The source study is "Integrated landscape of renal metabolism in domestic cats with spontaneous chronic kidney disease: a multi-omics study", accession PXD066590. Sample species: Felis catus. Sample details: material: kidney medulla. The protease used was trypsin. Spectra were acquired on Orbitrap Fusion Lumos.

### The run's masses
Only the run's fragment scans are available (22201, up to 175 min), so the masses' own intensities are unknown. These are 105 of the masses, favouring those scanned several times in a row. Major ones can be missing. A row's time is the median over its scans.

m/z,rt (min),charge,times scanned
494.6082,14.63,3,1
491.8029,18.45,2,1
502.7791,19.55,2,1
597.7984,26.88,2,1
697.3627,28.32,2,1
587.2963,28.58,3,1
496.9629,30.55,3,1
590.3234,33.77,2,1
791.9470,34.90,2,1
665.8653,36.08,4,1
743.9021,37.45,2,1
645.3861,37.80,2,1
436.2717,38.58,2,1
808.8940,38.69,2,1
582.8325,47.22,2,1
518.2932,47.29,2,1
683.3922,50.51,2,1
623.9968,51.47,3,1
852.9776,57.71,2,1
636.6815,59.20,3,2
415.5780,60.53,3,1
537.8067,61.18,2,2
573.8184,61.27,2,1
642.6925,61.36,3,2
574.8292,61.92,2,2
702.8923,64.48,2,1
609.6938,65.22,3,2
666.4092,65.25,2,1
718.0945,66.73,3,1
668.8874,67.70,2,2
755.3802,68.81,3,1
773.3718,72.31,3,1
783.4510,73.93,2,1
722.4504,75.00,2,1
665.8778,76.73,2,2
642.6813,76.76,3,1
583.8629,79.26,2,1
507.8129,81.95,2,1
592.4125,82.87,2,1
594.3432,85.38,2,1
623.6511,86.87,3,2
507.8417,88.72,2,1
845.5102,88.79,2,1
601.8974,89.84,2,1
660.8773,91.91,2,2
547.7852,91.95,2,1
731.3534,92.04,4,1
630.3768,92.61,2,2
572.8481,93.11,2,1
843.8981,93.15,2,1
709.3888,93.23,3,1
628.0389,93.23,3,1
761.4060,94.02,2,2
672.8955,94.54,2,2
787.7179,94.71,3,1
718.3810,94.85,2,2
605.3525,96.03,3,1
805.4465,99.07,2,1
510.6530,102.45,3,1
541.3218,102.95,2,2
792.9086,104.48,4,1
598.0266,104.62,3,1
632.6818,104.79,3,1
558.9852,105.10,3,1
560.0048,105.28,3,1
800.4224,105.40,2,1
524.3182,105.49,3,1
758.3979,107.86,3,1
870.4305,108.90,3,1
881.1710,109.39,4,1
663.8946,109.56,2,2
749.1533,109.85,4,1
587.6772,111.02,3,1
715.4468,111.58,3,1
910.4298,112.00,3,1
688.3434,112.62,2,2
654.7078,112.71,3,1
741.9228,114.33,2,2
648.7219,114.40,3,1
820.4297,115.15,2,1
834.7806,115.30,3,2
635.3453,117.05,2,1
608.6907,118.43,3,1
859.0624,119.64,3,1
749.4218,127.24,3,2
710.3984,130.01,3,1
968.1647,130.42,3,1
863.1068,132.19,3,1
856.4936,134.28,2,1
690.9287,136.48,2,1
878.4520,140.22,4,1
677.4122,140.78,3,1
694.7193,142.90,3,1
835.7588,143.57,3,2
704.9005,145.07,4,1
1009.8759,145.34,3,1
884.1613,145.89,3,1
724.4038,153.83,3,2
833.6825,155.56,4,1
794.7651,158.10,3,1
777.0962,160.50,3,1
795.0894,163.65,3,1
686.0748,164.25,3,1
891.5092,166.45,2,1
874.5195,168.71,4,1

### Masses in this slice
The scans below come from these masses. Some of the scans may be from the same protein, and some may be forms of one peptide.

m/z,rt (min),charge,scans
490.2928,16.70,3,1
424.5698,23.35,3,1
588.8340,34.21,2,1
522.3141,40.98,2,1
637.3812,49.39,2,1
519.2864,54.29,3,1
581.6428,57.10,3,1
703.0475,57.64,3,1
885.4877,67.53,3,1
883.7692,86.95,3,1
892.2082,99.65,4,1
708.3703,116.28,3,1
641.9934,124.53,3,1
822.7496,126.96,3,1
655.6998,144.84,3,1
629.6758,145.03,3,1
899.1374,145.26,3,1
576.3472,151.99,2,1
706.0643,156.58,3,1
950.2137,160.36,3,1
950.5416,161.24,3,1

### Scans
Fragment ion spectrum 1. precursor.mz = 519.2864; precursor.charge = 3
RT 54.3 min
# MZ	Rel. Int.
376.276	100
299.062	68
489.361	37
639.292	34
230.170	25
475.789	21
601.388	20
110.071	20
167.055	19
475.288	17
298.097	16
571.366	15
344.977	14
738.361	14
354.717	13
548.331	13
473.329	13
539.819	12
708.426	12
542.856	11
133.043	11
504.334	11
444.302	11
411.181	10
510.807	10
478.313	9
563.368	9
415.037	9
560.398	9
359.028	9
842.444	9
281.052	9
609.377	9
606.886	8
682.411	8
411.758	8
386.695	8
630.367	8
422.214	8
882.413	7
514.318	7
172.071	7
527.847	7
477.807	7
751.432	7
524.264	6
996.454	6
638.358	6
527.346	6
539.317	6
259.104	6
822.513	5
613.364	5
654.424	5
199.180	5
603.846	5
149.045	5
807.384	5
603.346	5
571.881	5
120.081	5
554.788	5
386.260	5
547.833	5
Ranked matches:
  HC(cam)ILDVSGNAIK(tmt), probability 99%
Source protein: Disks large homolog 1 (DLG1, A0ABI7X870)
Interpreted peaks: y1 = 376.28, y2 = 489.36, b5 = 639.29, whole tag = 230.17, imm H = 110.07, b2 = 298.10, b6 = 738.36, imm C(cam) = 133.04, b3 = 411.18, y3 = 560.40, b8 = 882.41, b4 = 524.26, b9 = 996.45, int SGN = 259.10, b7-H2O = 807.38

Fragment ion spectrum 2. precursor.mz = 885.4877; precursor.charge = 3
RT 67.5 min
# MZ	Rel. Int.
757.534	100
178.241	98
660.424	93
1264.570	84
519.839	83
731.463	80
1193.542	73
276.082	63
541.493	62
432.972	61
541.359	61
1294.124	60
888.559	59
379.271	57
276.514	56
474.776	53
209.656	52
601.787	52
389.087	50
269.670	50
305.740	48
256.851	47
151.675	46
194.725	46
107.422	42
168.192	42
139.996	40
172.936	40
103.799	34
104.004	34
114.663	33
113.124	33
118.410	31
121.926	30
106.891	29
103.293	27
Ranked matches:
  (tmt)-GLK(tmt)PPSAPLAASEVTNSNSAER, probability 60%
Source protein: LEM domain-containing protein (LEMD3, A0ABI7Y1F9), if the peptide is right
Interpreted peaks: b3 = 757.53, b9(2+) = 660.42, y12 = 1264.57, b6(2+) = 519.84, b11(2+) = 731.46, y11 = 1193.54, b3(2+) = 379.27

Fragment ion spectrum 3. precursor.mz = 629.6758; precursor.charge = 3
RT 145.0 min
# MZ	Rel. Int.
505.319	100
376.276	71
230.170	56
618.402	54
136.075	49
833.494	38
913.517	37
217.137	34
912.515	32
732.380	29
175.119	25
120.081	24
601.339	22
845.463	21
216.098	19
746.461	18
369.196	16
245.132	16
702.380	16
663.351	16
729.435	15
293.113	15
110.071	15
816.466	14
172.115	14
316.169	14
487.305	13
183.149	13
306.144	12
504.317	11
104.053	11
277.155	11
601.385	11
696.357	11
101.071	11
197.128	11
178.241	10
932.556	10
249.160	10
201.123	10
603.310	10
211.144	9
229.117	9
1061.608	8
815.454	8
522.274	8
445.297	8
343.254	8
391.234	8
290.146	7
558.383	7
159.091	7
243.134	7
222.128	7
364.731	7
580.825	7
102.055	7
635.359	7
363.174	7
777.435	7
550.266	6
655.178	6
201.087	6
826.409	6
Ranked matches:
  MLAAYLYEVSQLEK(tmt), probability 99%
Source protein: Cytosolic non-specific dipeptidase (CNDP2, A0ABI7X4T6)
Interpreted peaks: y2 = 505.32, y1 = 376.28, whole tag = 230.17, y3 = 618.40, imm Y = 136.08, y5 = 833.49, a2 = 217.14, int SQ = 216.10, y4 = 746.46, b4-H2O = 369.20, b2 = 245.13, b6 = 663.35, y4-NH3 = 729.44, int YE = 293.11, y5-NH3 = 816.47, b3 = 316.17, y2-H2O = 487.31, int AAY = 306.14, imm M = 104.05, int YL = 277.16, imm Q = 101.07, y6 = 932.56, int YL-CO = 249.16, int EV-CO = 201.12, int EV = 229.12, y7 = 1061.61, a5 = 522.27, int LE = 243.13, y4-H2O(2+) = 364.73, imm E = 102.06, a6 = 635.36, b5 = 550.27, b7 = 826.41

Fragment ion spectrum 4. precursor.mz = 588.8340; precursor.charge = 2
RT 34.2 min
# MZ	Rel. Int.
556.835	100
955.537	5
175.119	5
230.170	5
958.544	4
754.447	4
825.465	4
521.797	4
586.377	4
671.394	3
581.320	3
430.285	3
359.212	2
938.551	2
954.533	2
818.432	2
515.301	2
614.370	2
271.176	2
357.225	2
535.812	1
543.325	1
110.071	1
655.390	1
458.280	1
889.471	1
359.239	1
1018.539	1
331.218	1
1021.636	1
Ranked matches:
  (tmt)-EVGVGM(ox)ALR, probability 90%
Source protein: Fatty acid binding protein 5 (A0ABI7W789)
Interpreted peaks: precursor-CH4SO(2+) = 556.84, y1 = 175.12, whole tag = 230.17, b7-CH4SO = 825.47, a4 = 586.38, b5 = 671.39, a2 = 430.29, b1 = 359.21, b8-CH4SO = 938.55, b6 = 818.43, b3 = 515.30, b4 = 614.37, y2-NH3 = 271.18, y7-CH4SO = 655.39, b2 = 458.28, b7 = 889.47, y3 = 359.24, a1 = 331.22

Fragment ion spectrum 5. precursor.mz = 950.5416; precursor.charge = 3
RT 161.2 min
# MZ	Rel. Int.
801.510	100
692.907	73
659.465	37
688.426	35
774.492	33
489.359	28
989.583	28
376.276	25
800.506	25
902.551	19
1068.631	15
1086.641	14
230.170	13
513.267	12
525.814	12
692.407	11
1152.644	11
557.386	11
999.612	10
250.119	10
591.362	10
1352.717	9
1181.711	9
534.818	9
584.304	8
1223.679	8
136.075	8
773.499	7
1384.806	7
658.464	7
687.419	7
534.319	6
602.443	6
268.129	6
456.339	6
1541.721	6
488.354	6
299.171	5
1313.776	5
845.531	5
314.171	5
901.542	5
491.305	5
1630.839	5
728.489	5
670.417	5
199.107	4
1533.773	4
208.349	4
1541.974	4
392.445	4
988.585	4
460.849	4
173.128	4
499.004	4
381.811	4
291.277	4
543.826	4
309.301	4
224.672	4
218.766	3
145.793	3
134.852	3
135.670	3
Ranked matches:
  (tmt)-IITMLPTSINAIEAYSGAN(deam)GILK(tmt), probability 99%
Source protein: 3-hydroxyisobutyrate dehydrogenase (HIBADH, A0ABI7XB76)
Interpreted peaks: b5 = 801.51, y4 = 659.47, b4 = 688.43, y5 = 774.49, y2 = 489.36, y8 = 989.58, y1 = 376.28, y7 = 902.55, b8-H2O = 1068.63, b8 = 1086.64, whole tag = 230.17, int PTSIN = 513.27, y9 = 1152.64, b3 = 557.39, b7 = 999.61, y11 = 1352.72, b9-H2O = 1181.71, int PTSINA = 584.30, y10 = 1223.68, imm Y = 136.08, b11 = 1384.81, y3 = 602.44, b2 = 456.34, int INA = 299.17, b10 = 1313.78, y6 = 845.53, int AIE = 314.17, b4-H2O = 670.42, int PT = 199.11

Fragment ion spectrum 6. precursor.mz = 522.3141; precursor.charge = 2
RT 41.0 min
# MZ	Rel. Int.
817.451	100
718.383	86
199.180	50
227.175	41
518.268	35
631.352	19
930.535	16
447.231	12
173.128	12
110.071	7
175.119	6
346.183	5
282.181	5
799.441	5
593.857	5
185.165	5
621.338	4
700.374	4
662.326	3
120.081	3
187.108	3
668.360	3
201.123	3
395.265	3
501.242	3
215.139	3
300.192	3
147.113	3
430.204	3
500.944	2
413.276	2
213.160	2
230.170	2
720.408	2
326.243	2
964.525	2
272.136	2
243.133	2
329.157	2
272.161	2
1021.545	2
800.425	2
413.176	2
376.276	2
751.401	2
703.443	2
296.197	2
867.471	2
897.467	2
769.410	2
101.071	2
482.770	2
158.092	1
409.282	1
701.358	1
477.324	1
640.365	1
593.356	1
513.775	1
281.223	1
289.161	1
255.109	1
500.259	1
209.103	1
Ranked matches:
  ILVSLATGNR, probability 99%
Source protein: Annexin (ANXA6, A0ABI7Y8N5)
Interpreted peaks: y8 = 817.45, y7 = 718.38, a2 = 199.18, b2 = 227.18, y5 = 518.27, y6 = 631.35, y9 = 930.54, y4 = 447.23, int SL-CO = 173.13, y1 = 175.12, y3 = 346.18, int LVS-H2O = 282.18, y8-H2O = 799.44, int LV-CO = 185.17, y7-H2O = 700.37, int VS = 187.11, int SL = 201.12, b4-H2O = 395.27, y5-NH3 = 501.24, int LVS = 300.19, y4-NH3 = 430.20, b4 = 413.28, int LV = 213.16, b3 = 326.24, y2-NH3 = 272.14, y3-NH3 = 329.16, int SLA = 272.16, y8-NH3 = 800.43, y1-NH3 = 158.09, y7-NH3 = 701.36, y2 = 289.16, y5-H2O = 500.26

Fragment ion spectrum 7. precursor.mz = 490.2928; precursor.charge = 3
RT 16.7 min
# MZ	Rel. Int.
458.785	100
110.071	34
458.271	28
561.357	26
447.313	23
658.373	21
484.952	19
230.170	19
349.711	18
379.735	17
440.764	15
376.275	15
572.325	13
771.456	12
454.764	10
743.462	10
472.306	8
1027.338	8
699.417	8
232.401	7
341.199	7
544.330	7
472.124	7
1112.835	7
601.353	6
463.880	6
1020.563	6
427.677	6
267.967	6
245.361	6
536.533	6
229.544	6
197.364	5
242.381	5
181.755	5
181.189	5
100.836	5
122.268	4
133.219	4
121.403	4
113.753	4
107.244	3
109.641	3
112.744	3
Ranked matches:
  NK(tmt)EGLHNAK(tmt), probability 99%
Source protein: hexokinase (HK1, A0ABI7Y7U3)
Interpreted peaks: imm H = 110.07, y3 = 561.36, y2 = 447.31, b4 = 658.37, whole tag = 230.17, y4(2+) = 349.71, y1 = 376.28, b5 = 771.46, b6(2+) = 454.76, a5 = 743.46, b2 = 472.31, y4-NH3(2+) = 341.20, y3-NH3 = 544.33, b3 = 601.35

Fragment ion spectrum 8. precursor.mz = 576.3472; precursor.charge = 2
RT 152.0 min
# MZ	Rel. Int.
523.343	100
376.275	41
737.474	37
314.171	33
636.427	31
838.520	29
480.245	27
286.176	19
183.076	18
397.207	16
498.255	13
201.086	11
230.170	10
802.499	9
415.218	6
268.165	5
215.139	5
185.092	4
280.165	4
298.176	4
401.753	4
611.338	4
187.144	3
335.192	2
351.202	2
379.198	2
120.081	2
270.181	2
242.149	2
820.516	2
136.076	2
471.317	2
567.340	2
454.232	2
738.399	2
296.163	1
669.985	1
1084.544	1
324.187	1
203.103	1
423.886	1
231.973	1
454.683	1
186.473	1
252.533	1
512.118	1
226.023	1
Ranked matches:
  (ac)-SALTTLFK(tmt), probability 99%
Source protein: Cytosolic non-specific dipeptidase (CNDP2, A0ABI7X4T6)
Interpreted peaks: y2 = 523.34, y1 = 376.28, y4 = 737.47, b3 = 314.17, y3 = 636.43, y5 = 838.52, a3 = 286.18, b2-H2O = 183.08, b4-H2O = 397.21, b5-H2O = 498.26, b2 = 201.09, whole tag = 230.17, b4 = 415.22, int LT = 215.14, int TT-H2O = 185.09, b6-H2O = 611.34, int LT-CO = 187.14, imm F = 120.08, y5-H2O = 820.52, precursor-H2O(2+) = 567.34, b3-H2O = 296.16, int TT = 203.10

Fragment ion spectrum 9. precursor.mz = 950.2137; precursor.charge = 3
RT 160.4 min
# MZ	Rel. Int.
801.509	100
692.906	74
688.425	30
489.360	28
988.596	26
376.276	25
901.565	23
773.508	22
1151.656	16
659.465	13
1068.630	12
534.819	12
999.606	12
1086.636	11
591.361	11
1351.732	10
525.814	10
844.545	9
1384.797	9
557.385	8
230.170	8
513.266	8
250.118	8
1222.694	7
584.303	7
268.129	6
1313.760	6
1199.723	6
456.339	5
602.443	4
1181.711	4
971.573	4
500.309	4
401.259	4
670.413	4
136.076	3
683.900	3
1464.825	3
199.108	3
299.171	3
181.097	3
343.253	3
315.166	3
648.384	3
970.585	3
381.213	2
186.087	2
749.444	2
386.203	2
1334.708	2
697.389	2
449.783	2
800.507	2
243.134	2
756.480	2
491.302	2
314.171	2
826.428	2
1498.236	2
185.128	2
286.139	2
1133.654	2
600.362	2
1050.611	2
Relative to scan 5, this peptide measures about 0.98 Da lighter. The peaks in common include scan 5's b7, b8, b10, b11, y1, y2, y3 and y4. Shifted by that mass: that scan's y5 to 773.51, y6 to 844.55, y7 to 901.57, y8 to 988.60, y9 to 1151.66.
Ranked matches:
  (tmt)-IITMLPTSINAIEAYSGANGILK(tmt), probability 99%
Source protein: 3-hydroxyisobutyrate dehydrogenase (HIBADH, A0ABI7XB76)
Interpreted peaks: b5 = 801.51, b4 = 688.43, y2 = 489.36, y8 = 988.60, y1 = 376.28, y7 = 901.57, y5 = 773.51, y9 = 1151.66, y4 = 659.47, b8-H2O = 1068.63, b7 = 999.61, b8 = 1086.64, y11 = 1351.73, y6 = 844.55, b11 = 1384.80, b3 = 557.39, whole tag = 230.17, int PTSIN = 513.27, y10 = 1222.69, int PTSINA = 584.30, int PTS-H2O = 268.13, b10 = 1313.76, b9 = 1199.72, b2 = 456.34, y3 = 602.44, b9-H2O = 1181.71, y8-NH3 = 971.57, b4-H2O = 670.41, imm Y = 136.08, y12 = 1464.83, int PT = 199.11, int INA = 299.17, int PT-H2O = 181.10, b1 = 343.25, int SIN = 315.17, y8-H2O = 970.59, int NA = 186.09, int SINA = 386.20, y11-NH3 = 1334.71, int IE = 243.13, y5-NH3 = 756.48, int AIE = 314.17, int AI = 185.13, int PTS = 286.14, y9-H2O = 1133.65

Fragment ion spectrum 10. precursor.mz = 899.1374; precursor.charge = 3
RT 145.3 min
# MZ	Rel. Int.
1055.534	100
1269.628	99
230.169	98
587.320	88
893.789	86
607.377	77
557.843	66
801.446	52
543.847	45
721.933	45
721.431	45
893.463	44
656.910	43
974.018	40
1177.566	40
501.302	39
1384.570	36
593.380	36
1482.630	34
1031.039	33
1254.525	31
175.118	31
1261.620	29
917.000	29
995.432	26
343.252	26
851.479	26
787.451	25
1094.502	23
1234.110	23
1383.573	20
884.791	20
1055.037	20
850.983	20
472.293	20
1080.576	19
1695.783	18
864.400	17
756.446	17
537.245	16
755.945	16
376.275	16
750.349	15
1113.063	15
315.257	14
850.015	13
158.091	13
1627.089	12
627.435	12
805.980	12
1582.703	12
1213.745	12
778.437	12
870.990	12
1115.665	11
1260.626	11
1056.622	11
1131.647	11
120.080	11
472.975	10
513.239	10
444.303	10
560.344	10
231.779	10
Ranked matches:
  (tmt)-LEDGK(tmt)LVVEC(cam)VMNNVTC(cam)TR, probability 99%
Source protein: Fatty acid binding protein 5 (A0ABI7W789)
Interpreted peaks: whole tag = 230.17, b3 = 587.32, precursor-NH3(3+) iso1 = 893.79, b7(2+) = 607.38, b6(2+) = 557.84, b10(2+) = 801.45, b9(2+) iso1 = 721.93, b9(2+) = 721.43, precursor-NH3(3+) = 893.46, b8(2+) = 656.91, b5(2+) = 501.30, y12 = 1482.63, y10 = 1254.53, y1 = 175.12, y8 = 995.43, b1 = 343.25, b11(2+) iso1 = 851.48, y9 = 1094.50, y11 = 1383.57, y16(2+) = 1055.04, b11(2+) = 850.98, b2 = 472.29, y7 = 864.40, y4 = 537.25, y6 = 750.35, a1 = 315.26, y1-NH3 = 158.09, int GK(tmt)LV = 627.44, b7 = 1213.75, a2 = 444.30

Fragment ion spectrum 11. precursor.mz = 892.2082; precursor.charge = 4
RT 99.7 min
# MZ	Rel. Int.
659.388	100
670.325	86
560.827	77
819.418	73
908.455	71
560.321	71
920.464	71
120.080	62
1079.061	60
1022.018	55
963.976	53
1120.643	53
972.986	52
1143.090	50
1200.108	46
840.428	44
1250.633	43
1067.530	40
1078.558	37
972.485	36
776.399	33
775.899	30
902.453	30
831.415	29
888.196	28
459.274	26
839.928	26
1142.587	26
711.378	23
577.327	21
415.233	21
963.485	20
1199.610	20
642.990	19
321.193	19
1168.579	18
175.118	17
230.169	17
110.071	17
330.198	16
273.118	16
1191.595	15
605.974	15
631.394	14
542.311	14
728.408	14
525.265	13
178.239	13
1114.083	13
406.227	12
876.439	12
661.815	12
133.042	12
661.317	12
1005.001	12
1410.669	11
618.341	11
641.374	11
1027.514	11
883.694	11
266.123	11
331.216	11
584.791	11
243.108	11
Ranked matches:
  (tmt)-TQTVC(cam)TFTNGALVQHQEWDGK(tmt)ESTITR, probability 99%
Source protein: Fatty acid binding protein 5 (A0ABI7W789)
Interpreted peaks: b4 = 659.39, y8(2+) = 560.83, b5 = 819.42, y13(2+) = 908.46, b3 = 560.32, b6 = 920.46, imm F = 120.08, y16(2+) iso1 = 1079.06, y15(2+) = 1022.02, y14-NH3(2+) = 963.98, y8 = 1120.64, y14(2+) iso1 = 972.99, y18(2+) iso1 = 1143.09, y19(2+) iso1 = 1200.11, y12(2+) iso1 = 840.43, b7 = 1067.53, y16(2+) = 1078.56, y14(2+) = 972.49, y11(2+) iso1 = 776.40, y11(2+) = 775.90, b6-H2O = 902.45, y12-NH3(2+) = 831.42, b2 = 459.27, y12(2+) = 839.93, y18(2+) = 1142.59, y10(2+) = 711.38, y5 = 577.33, y14-H2O(2+) = 963.49, y19(2+) = 1199.61, b8 = 1168.58, y1 = 175.12, whole tag = 230.17, imm H = 110.07, int TNG = 273.12, y13(3+) = 605.97, a4 = 631.39, b3-H2O = 542.31, y17(2+) = 1114.08, imm C(cam) = 133.04, b11 = 1410.67, y9(2+) = 618.34, b4-H2O = 641.37, int QH = 266.12, b1 = 331.22, int NGA = 243.11

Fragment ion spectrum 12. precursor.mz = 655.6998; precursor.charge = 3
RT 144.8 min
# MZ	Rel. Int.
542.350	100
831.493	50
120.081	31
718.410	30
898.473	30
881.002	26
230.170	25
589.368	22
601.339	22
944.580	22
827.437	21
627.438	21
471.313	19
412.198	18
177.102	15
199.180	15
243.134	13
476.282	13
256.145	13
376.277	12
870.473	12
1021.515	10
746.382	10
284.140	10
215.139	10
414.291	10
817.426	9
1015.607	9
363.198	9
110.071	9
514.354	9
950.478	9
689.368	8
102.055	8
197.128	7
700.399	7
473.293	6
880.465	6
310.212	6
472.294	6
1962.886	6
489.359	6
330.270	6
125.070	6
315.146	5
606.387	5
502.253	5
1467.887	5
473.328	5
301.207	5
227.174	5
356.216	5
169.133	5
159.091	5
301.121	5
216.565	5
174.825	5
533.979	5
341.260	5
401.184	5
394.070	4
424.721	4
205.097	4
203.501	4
Ranked matches:
  GFGSDK(tmt)EAILELITSR, probability 99%
Source protein: Annexin (ANXA6, A0ABI7Y8N5)
Interpreted peaks: y7 = 831.49, imm F = 120.08, y6 = 718.41, y14(2+) = 881.00, whole tag = 230.17, y5 = 589.37, y8 = 944.58, a2 = 177.10, y4 = 476.28, b8 = 1021.52, y9 = 1015.61, y3 = 363.20, b7 = 950.48, int SDK(tmt)E = 689.37, imm E = 102.06, y6-H2O = 700.40, b8-H2O(2+) = 502.25, int ILE = 356.22, b2 = 205.10

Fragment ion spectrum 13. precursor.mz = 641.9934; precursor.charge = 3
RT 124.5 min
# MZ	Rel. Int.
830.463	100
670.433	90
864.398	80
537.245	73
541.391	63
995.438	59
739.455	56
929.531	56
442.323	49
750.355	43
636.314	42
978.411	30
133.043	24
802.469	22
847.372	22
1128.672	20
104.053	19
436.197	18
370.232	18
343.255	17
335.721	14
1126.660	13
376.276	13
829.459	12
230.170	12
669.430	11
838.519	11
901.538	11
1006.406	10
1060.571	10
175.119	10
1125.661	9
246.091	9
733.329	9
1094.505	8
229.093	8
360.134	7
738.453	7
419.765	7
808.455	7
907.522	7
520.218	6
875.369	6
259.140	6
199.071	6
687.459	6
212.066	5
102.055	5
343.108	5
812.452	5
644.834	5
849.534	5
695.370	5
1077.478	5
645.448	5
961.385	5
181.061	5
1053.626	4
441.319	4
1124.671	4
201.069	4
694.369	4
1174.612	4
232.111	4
Compared with scan 10, this peptide measures about 771.43 Da lighter. The peaks in common include that scan's b1, y1, y4, y6, y7, y8 and y9. Shifted by that mass: scan 10's b7 to 442.32 (b2 here).
Ranked matches:
  (tmt)-LVVEC(cam)VMNNVTC(cam)TR, probability 99%
Source protein: Fatty acid binding protein 5 (A0ABI7W789)
Interpreted peaks: b5 = 830.46, b4 = 670.43, y7 = 864.40, y4 = 537.25, b3 = 541.39, y8 = 995.44, b6 = 929.53, b2 = 442.32, y6 = 750.36, y5 = 636.31, y8-NH3 = 978.41, imm C(cam) = 133.04, a5 = 802.47, y7-NH3 = 847.37, imm M = 104.05, y3 = 436.20, b1 = 343.26, whole tag = 230.17, a6 = 901.54, b7 = 1060.57, y1 = 175.12, int MN = 246.09, y6-NH3 = 733.33, y9 = 1094.51, int NN = 229.09, int MNN = 360.13, y4-NH3 = 520.22, y2-NH3 = 259.14, imm E = 102.06, b5-H2O = 812.45, y9-NH3 = 1077.48, b8 = 1174.61

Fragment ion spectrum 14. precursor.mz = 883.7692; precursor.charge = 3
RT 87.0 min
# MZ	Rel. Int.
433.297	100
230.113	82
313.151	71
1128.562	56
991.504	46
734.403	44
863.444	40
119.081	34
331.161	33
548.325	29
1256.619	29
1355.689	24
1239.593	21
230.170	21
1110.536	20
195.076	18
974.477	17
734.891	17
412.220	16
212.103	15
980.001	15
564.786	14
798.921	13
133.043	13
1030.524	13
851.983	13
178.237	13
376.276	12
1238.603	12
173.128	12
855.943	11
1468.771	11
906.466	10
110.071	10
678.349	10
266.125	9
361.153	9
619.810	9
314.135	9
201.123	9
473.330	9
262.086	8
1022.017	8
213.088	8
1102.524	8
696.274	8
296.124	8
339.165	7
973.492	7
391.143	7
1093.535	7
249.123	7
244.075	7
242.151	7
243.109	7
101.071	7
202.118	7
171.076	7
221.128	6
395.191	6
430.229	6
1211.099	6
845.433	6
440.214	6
Ranked matches:
  TQTVC(cam)TFTNGALVQHQEWDGK(tmt), probability 99%
Source protein: Fatty acid binding protein 5 (A0ABI7W789)
Interpreted peaks: y2 = 433.30, b2 = 230.11, b3-H2O = 313.15, y7 = 1128.56, y6 = 991.50, y4 = 734.40, y5 = 863.44, b3 = 331.16, y3 = 548.33, y8 = 1256.62, y9 = 1355.69, y8-NH3 = 1239.59, whole tag = 230.17, y17(2+) = 1110.54, y6-NH3 = 974.48, y10(2+) = 734.89, b4-H2O = 412.22, b2-H2O = 212.10, y15(2+) = 980.00, y7(2+) = 564.79, y12(2+) = 798.92, imm C(cam) = 133.04, y16(2+) = 1030.52, y1 = 376.28, y8-H2O = 1238.60, int TV-CO = 173.13, y13(2+) = 855.94, y10 = 1468.77, y14(2+) = 906.47, imm H = 110.07, y9(2+) = 678.35, int QH = 266.13, int TVC(cam) = 361.15, y8-H2O(2+) = 619.81, b3-NH3 = 314.14, int TV = 201.12, int C(cam)T = 262.09, y16-NH3(2+) = 1022.02, b2-NH3 = 213.09, y6-H2O = 973.49, int TF = 249.12, int C(cam)T-H2O = 244.08, int GAL = 242.15, int NGA = 243.11, imm Q = 101.07, a2 = 202.12, int TF-CO = 221.13, b4 = 430.23, y5-H2O = 845.43

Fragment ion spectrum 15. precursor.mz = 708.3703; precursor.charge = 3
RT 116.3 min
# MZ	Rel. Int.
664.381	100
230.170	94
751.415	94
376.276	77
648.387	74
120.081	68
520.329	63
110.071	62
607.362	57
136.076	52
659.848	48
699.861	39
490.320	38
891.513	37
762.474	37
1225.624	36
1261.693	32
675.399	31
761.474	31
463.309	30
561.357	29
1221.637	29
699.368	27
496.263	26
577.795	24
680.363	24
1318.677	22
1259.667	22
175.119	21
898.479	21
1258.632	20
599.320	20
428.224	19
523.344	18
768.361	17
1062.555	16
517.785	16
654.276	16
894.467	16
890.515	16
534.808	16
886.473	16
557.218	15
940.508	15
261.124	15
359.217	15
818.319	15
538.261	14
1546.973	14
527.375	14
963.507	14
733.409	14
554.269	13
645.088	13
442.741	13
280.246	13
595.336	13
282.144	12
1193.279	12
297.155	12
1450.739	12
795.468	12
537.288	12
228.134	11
Ranked matches:
  YPSLSLHGIEGAFSGSGSK(tmt), probability 99%
Source protein: Cytosolic non-specific dipeptidase (CNDP2, A0ABI7X4T6)
Interpreted peaks: y5 = 664.38, whole tag = 230.17, y6 = 751.42, y1 = 376.28, imm F = 120.08, y3 = 520.33, imm H = 110.07, y4 = 607.36, imm Y = 136.08, b12 = 1225.62, y2 = 463.31, b11(2+) = 577.80, y7 = 898.48, b8(2+) = 428.22, b2 = 261.12, y6-H2O = 733.41

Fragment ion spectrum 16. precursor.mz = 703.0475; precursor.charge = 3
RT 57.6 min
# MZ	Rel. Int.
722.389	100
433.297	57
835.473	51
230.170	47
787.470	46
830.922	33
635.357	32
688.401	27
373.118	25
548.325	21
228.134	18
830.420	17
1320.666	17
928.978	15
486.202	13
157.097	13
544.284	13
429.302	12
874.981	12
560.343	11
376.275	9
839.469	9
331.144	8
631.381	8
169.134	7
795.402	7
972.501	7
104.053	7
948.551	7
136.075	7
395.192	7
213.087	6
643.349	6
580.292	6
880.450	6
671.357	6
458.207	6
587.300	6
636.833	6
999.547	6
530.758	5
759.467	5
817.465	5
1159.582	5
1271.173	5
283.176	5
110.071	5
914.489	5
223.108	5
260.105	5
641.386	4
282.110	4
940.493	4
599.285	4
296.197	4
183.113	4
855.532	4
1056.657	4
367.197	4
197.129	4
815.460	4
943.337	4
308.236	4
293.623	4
Ranked matches:
  VGAMAK(tmt)PDC(cam)IISSDGK(tmt), probability 99%
Source protein: Fatty acid binding protein 5 (A0ABI7W789)
Interpreted peaks: y5 = 722.39, y2 = 433.30, y6 = 835.47, whole tag = 230.17, b6 = 787.47, y4 = 635.36, int PDC(cam) = 373.12, y3 = 548.33, b3 = 228.13, y10 = 1320.67, int PDC(cam)I = 486.20, b2 = 157.10, int AK(tmt) = 429.30, y12(2+) = 874.98, int MAK(tmt) = 560.34, y1 = 376.28, y11(2+) = 839.47, int GAMA = 331.14, int AMAK(tmt) = 631.38, imm M = 104.05, y7 = 948.55, int PD = 213.09, b9(2+) = 580.29, b10(2+) = 636.83, b8 = 999.55, y6-H2O = 817.47, b9 = 1159.58, int GAM = 260.11, int AK(tmt)PD = 641.39, int PDC(cam)II = 599.29

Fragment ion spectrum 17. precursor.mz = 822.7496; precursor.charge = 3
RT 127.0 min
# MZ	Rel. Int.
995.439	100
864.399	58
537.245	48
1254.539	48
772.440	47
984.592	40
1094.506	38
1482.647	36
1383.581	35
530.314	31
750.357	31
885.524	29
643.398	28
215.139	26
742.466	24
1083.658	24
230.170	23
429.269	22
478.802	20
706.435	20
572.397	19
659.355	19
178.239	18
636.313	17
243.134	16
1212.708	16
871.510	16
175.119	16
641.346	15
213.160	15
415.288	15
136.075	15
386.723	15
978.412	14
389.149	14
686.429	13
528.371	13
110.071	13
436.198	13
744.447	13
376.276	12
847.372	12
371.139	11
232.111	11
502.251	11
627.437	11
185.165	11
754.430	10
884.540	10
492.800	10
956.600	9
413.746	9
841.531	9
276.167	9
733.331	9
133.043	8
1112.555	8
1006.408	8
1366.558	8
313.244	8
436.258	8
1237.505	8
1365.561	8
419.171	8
Relative to scan 10, this peptide measures about 229.16 Da lighter. Recurring here: that scan's y4, y6, y7, y8, y9, y10, y11 and y12. Shifted by that mass, divided by the ion's charge: scan 10's b2 to 243.13, b5(2+) to 386.72, b7 to 984.59, b7(2+) to 492.80.
Ranked matches:
  LEDGK(tmt)LVVEC(cam)VMNNVTC(cam)TR, probability 99%
Source protein: Fatty acid binding protein 5 (A0ABI7W789)
Interpreted peaks: y8 = 995.44, y7 = 864.40, y4 = 537.25, y10 = 1254.54, b5 = 772.44, b7 = 984.59, y9 = 1094.51, y12 = 1482.65, y11 = 1383.58, int DGK(tmt) = 530.31, y6 = 750.36, b6 = 885.52, int DGK(tmt)L = 643.40, a2 = 215.14, b8 = 1083.66, whole tag = 230.17, int EDGK(tmt) = 659.36, y5 = 636.31, b2 = 243.13, b9 = 1212.71, y1 = 175.12, int LV = 213.16, int GK(tmt) = 415.29, b5(2+) = 386.72, y8-NH3 = 978.41, int VEC(cam) = 389.15, int GK(tmt)L = 528.37, y3 = 436.20, a5 = 744.45, y7-NH3 = 847.37, int VEC(cam)-H2O = 371.14, int GK(tmt)LV = 627.44, int LV-CO = 185.17, b5-H2O = 754.43, b7(2+) = 492.80, a7 = 956.60, y2 = 276.17, y6-NH3 = 733.33, imm C(cam) = 133.04, y17(2+) = 1112.56, y11-NH3 = 1366.56, y10-NH3 = 1237.51, y11-H2O = 1365.56, y3-NH3 = 419.17

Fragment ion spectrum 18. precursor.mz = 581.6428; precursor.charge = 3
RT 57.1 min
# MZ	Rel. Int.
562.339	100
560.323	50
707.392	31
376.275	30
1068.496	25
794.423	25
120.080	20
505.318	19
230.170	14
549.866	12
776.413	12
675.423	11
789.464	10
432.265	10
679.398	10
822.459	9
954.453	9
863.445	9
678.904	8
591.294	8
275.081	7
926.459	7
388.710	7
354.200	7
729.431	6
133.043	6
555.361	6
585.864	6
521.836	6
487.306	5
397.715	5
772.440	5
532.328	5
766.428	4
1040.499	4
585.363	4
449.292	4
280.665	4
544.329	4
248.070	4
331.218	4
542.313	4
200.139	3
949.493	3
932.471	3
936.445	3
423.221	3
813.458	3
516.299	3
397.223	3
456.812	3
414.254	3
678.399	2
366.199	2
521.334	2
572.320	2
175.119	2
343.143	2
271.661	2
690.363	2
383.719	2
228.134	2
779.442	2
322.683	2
Ranked matches:
  (tmt)-TTQFSC(cam)NLGEK(tmt), probability 99%
Source protein: Fatty acid binding protein 5 (A0ABI7W789)
Interpreted peaks: y3 = 562.34, b3 = 560.32, b4 = 707.39, y1 = 376.28, b7 = 1068.50, b5 = 794.42, imm F = 120.08, y2 = 505.32, whole tag = 230.17, b5-H2O = 776.41, y4 = 675.42, y5 = 789.46, b2 = 432.27, a4 = 679.40, b6 = 954.45, int C(cam)N = 275.08, a6 = 926.46, imm C(cam) = 133.04, y2-H2O = 487.31, y5-NH3 = 772.44, a3 = 532.33, a5 = 766.43, a7 = 1040.50, y3-H2O = 544.33, int SC(cam) = 248.07, b1 = 331.22, b3-H2O = 542.31, int NL-CO = 200.14, y6 = 949.49, y6-NH3 = 932.47, b6-H2O = 936.45, b2-H2O = 414.25, b4-NH3 = 690.36, int NL = 228.13

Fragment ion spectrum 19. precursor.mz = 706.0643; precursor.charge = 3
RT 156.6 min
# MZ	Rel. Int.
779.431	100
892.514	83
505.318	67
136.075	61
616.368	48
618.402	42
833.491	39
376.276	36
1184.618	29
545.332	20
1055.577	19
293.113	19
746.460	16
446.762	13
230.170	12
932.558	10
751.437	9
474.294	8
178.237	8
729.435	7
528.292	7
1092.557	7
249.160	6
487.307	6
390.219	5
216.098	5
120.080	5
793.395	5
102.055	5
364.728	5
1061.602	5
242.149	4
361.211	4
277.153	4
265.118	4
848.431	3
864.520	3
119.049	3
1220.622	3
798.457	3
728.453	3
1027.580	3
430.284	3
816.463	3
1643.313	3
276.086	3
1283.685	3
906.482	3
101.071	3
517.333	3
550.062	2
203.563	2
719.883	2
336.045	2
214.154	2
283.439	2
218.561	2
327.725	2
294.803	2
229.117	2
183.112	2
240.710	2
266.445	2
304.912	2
Against scan 3, this peptide measures about 229.17 Da heavier. Shared peaks include that scan's y1, y2, y3, y4, y5, y6 and y7. Moved by the same mass: scan 3's b2 to 474.29, b3 to 545.33, b5 to 779.43, b6 to 892.51, b7 to 1055.58.
Ranked matches:
  (tmt)-MLAAYLYEVSQLEK(tmt), probability 99%
Source protein: Cytosolic non-specific dipeptidase (CNDP2, A0ABI7X4T6)
Interpreted peaks: b5 = 779.43, b6 = 892.51, y2 = 505.32, imm Y = 136.08, b4 = 616.37, y3 = 618.40, y5 = 833.49, y1 = 376.28, b8 = 1184.62, b3 = 545.33, b7 = 1055.58, int YE = 293.11, y4 = 746.46, whole tag = 230.17, y6 = 932.56, a5 = 751.44, b2 = 474.29, y4-NH3 = 729.44, int YL-CO = 249.16, y2-H2O = 487.31, int SQ = 216.10, imm E = 102.06, y4-H2O(2+) = 364.73, y7 = 1061.60, int QL = 242.15, b1 = 361.21, int YL = 277.15, int YE-CO = 265.12, a6 = 864.52, y4-H2O = 728.45, a7 = 1027.58, y5-NH3 = 816.46, b9 = 1283.69, imm Q = 101.07, a3 = 517.33, int QL-CO = 214.15, int EV = 229.12

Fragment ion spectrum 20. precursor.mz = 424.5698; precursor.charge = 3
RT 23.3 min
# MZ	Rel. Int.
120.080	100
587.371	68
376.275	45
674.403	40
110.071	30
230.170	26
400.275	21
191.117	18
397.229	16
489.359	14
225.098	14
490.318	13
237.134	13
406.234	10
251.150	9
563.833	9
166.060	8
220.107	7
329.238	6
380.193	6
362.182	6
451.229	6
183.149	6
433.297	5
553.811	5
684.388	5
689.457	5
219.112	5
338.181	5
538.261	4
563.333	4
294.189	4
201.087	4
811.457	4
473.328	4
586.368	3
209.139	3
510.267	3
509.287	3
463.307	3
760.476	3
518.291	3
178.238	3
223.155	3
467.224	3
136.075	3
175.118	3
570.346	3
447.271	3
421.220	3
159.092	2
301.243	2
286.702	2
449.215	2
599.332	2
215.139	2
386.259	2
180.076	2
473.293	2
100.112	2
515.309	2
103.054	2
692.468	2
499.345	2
Ranked matches:
  FAELHSPNK(tmt), probability 99%
Source protein: Cytosolic non-specific dipeptidase (CNDP2, A0ABI7X4T6)
Interpreted peaks: imm F = 120.08, y3 = 587.37, y1 = 376.28, y4 = 674.40, imm H = 110.07, whole tag = 230.17, a2 = 191.12, y5-H2O(2+) = 397.23, int HS = 225.10, y2 = 490.32, y5(2+) = 406.23, int LH = 251.15, int ELH = 380.19, int ELH-H2O = 362.18, int AELH = 451.23, y8-H2O(2+) = 553.81, b2 = 219.11, int LHS = 338.18, y3(2+) = 294.19, int AE = 201.09, y5 = 811.46, y7-H2O(2+) = 518.29, int LH-CO = 223.16, int ELHS = 467.22, y3-NH3 = 570.35, y2-NH3 = 473.29

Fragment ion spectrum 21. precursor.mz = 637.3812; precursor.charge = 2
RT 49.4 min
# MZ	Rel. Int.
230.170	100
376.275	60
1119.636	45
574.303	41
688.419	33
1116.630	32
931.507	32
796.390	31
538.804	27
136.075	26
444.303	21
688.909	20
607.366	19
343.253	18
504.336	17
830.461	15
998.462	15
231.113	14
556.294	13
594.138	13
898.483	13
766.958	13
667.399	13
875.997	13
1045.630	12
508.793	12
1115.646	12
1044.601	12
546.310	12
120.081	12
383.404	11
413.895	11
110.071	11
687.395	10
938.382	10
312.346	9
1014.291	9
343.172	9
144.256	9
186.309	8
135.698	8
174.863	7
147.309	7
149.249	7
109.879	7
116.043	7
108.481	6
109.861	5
Ranked matches: none found

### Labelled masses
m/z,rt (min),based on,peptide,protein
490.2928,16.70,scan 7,NK(tmt)EGLHNAK(tmt),HK1
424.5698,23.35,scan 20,FAELHSPNK(tmt),CNDP2
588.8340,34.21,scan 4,(tmt)-EVGVGM(ox)ALR,Fatty acid binding protein 5 (A0ABI7W789)
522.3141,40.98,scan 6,ILVSLATGNR,ANXA6
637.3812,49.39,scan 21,not assigned,-
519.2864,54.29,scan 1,HC(cam)ILDVSGNAIK(tmt),DLG1
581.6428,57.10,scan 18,(tmt)-TTQFSC(cam)NLGEK(tmt),Fatty acid binding protein 5 (A0ABI7W789)
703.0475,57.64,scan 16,VGAMAK(tmt)PDC(cam)IISSDGK(tmt),Fatty acid binding protein 5 (A0ABI7W789)
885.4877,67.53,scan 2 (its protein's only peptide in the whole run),(tmt)-GLK(tmt)PPSAPLAASEVTNSNSAER (uncertain),"LEMD3, if the peptide is right (rests on one peptide)"
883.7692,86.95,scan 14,TQTVC(cam)TFTNGALVQHQEWDGK(tmt),Fatty acid binding protein 5 (A0ABI7W789)
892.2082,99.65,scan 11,(tmt)-TQTVC(cam)TFTNGALVQHQEWDGK(tmt)ESTITR,Fatty acid binding protein 5 (A0ABI7W789)
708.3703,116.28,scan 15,YPSLSLHGIEGAFSGSGSK(tmt),CNDP2
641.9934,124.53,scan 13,(tmt)-LVVEC(cam)VMNNVTC(cam)TR,Fatty acid binding protein 5 (A0ABI7W789)
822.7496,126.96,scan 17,LEDGK(tmt)LVVEC(cam)VMNNVTC(cam)TR,Fatty acid binding protein 5 (A0ABI7W789)
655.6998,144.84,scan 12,GFGSDK(tmt)EAILELITSR,ANXA6
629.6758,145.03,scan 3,MLAAYLYEVSQLEK(tmt),CNDP2
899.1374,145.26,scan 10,(tmt)-LEDGK(tmt)LVVEC(cam)VMNNVTC(cam)TR,Fatty acid binding protein 5 (A0ABI7W789)
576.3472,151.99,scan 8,(ac)-SALTTLFK(tmt),CNDP2
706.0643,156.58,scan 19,(tmt)-MLAAYLYEVSQLEK(tmt),CNDP2
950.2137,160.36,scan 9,(tmt)-IITMLPTSINAIEAYSGANGILK(tmt),HIBADH
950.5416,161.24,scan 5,(tmt)-IITMLPTSINAIEAYSGAN(deam)GILK(tmt),HIBADH

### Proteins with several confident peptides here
- Scans 3, 8, 15, 19 and 20: 4 peptides of Cytosolic non-specific dipeptidase (CNDP2, A0ABI7X4T6). These scans cover residues 2-9, 311-329, 365-373 and 462-475 of its 475 residues.
- Scans 4, 10, 11, 13, 14, 16, 17 and 18: 7 peptides of Fatty acid binding protein 5 (A0ABI7W789). These scans cover residues 220-228, 230-245, 257-267, 278-304 and 306-324 of its 330 residues.
- Scans 6 and 12: 2 peptides of Annexin (ANXA6, A0ABI7Y8N5). These scans cover residues 102-117 and 567-576 of its 734 residues.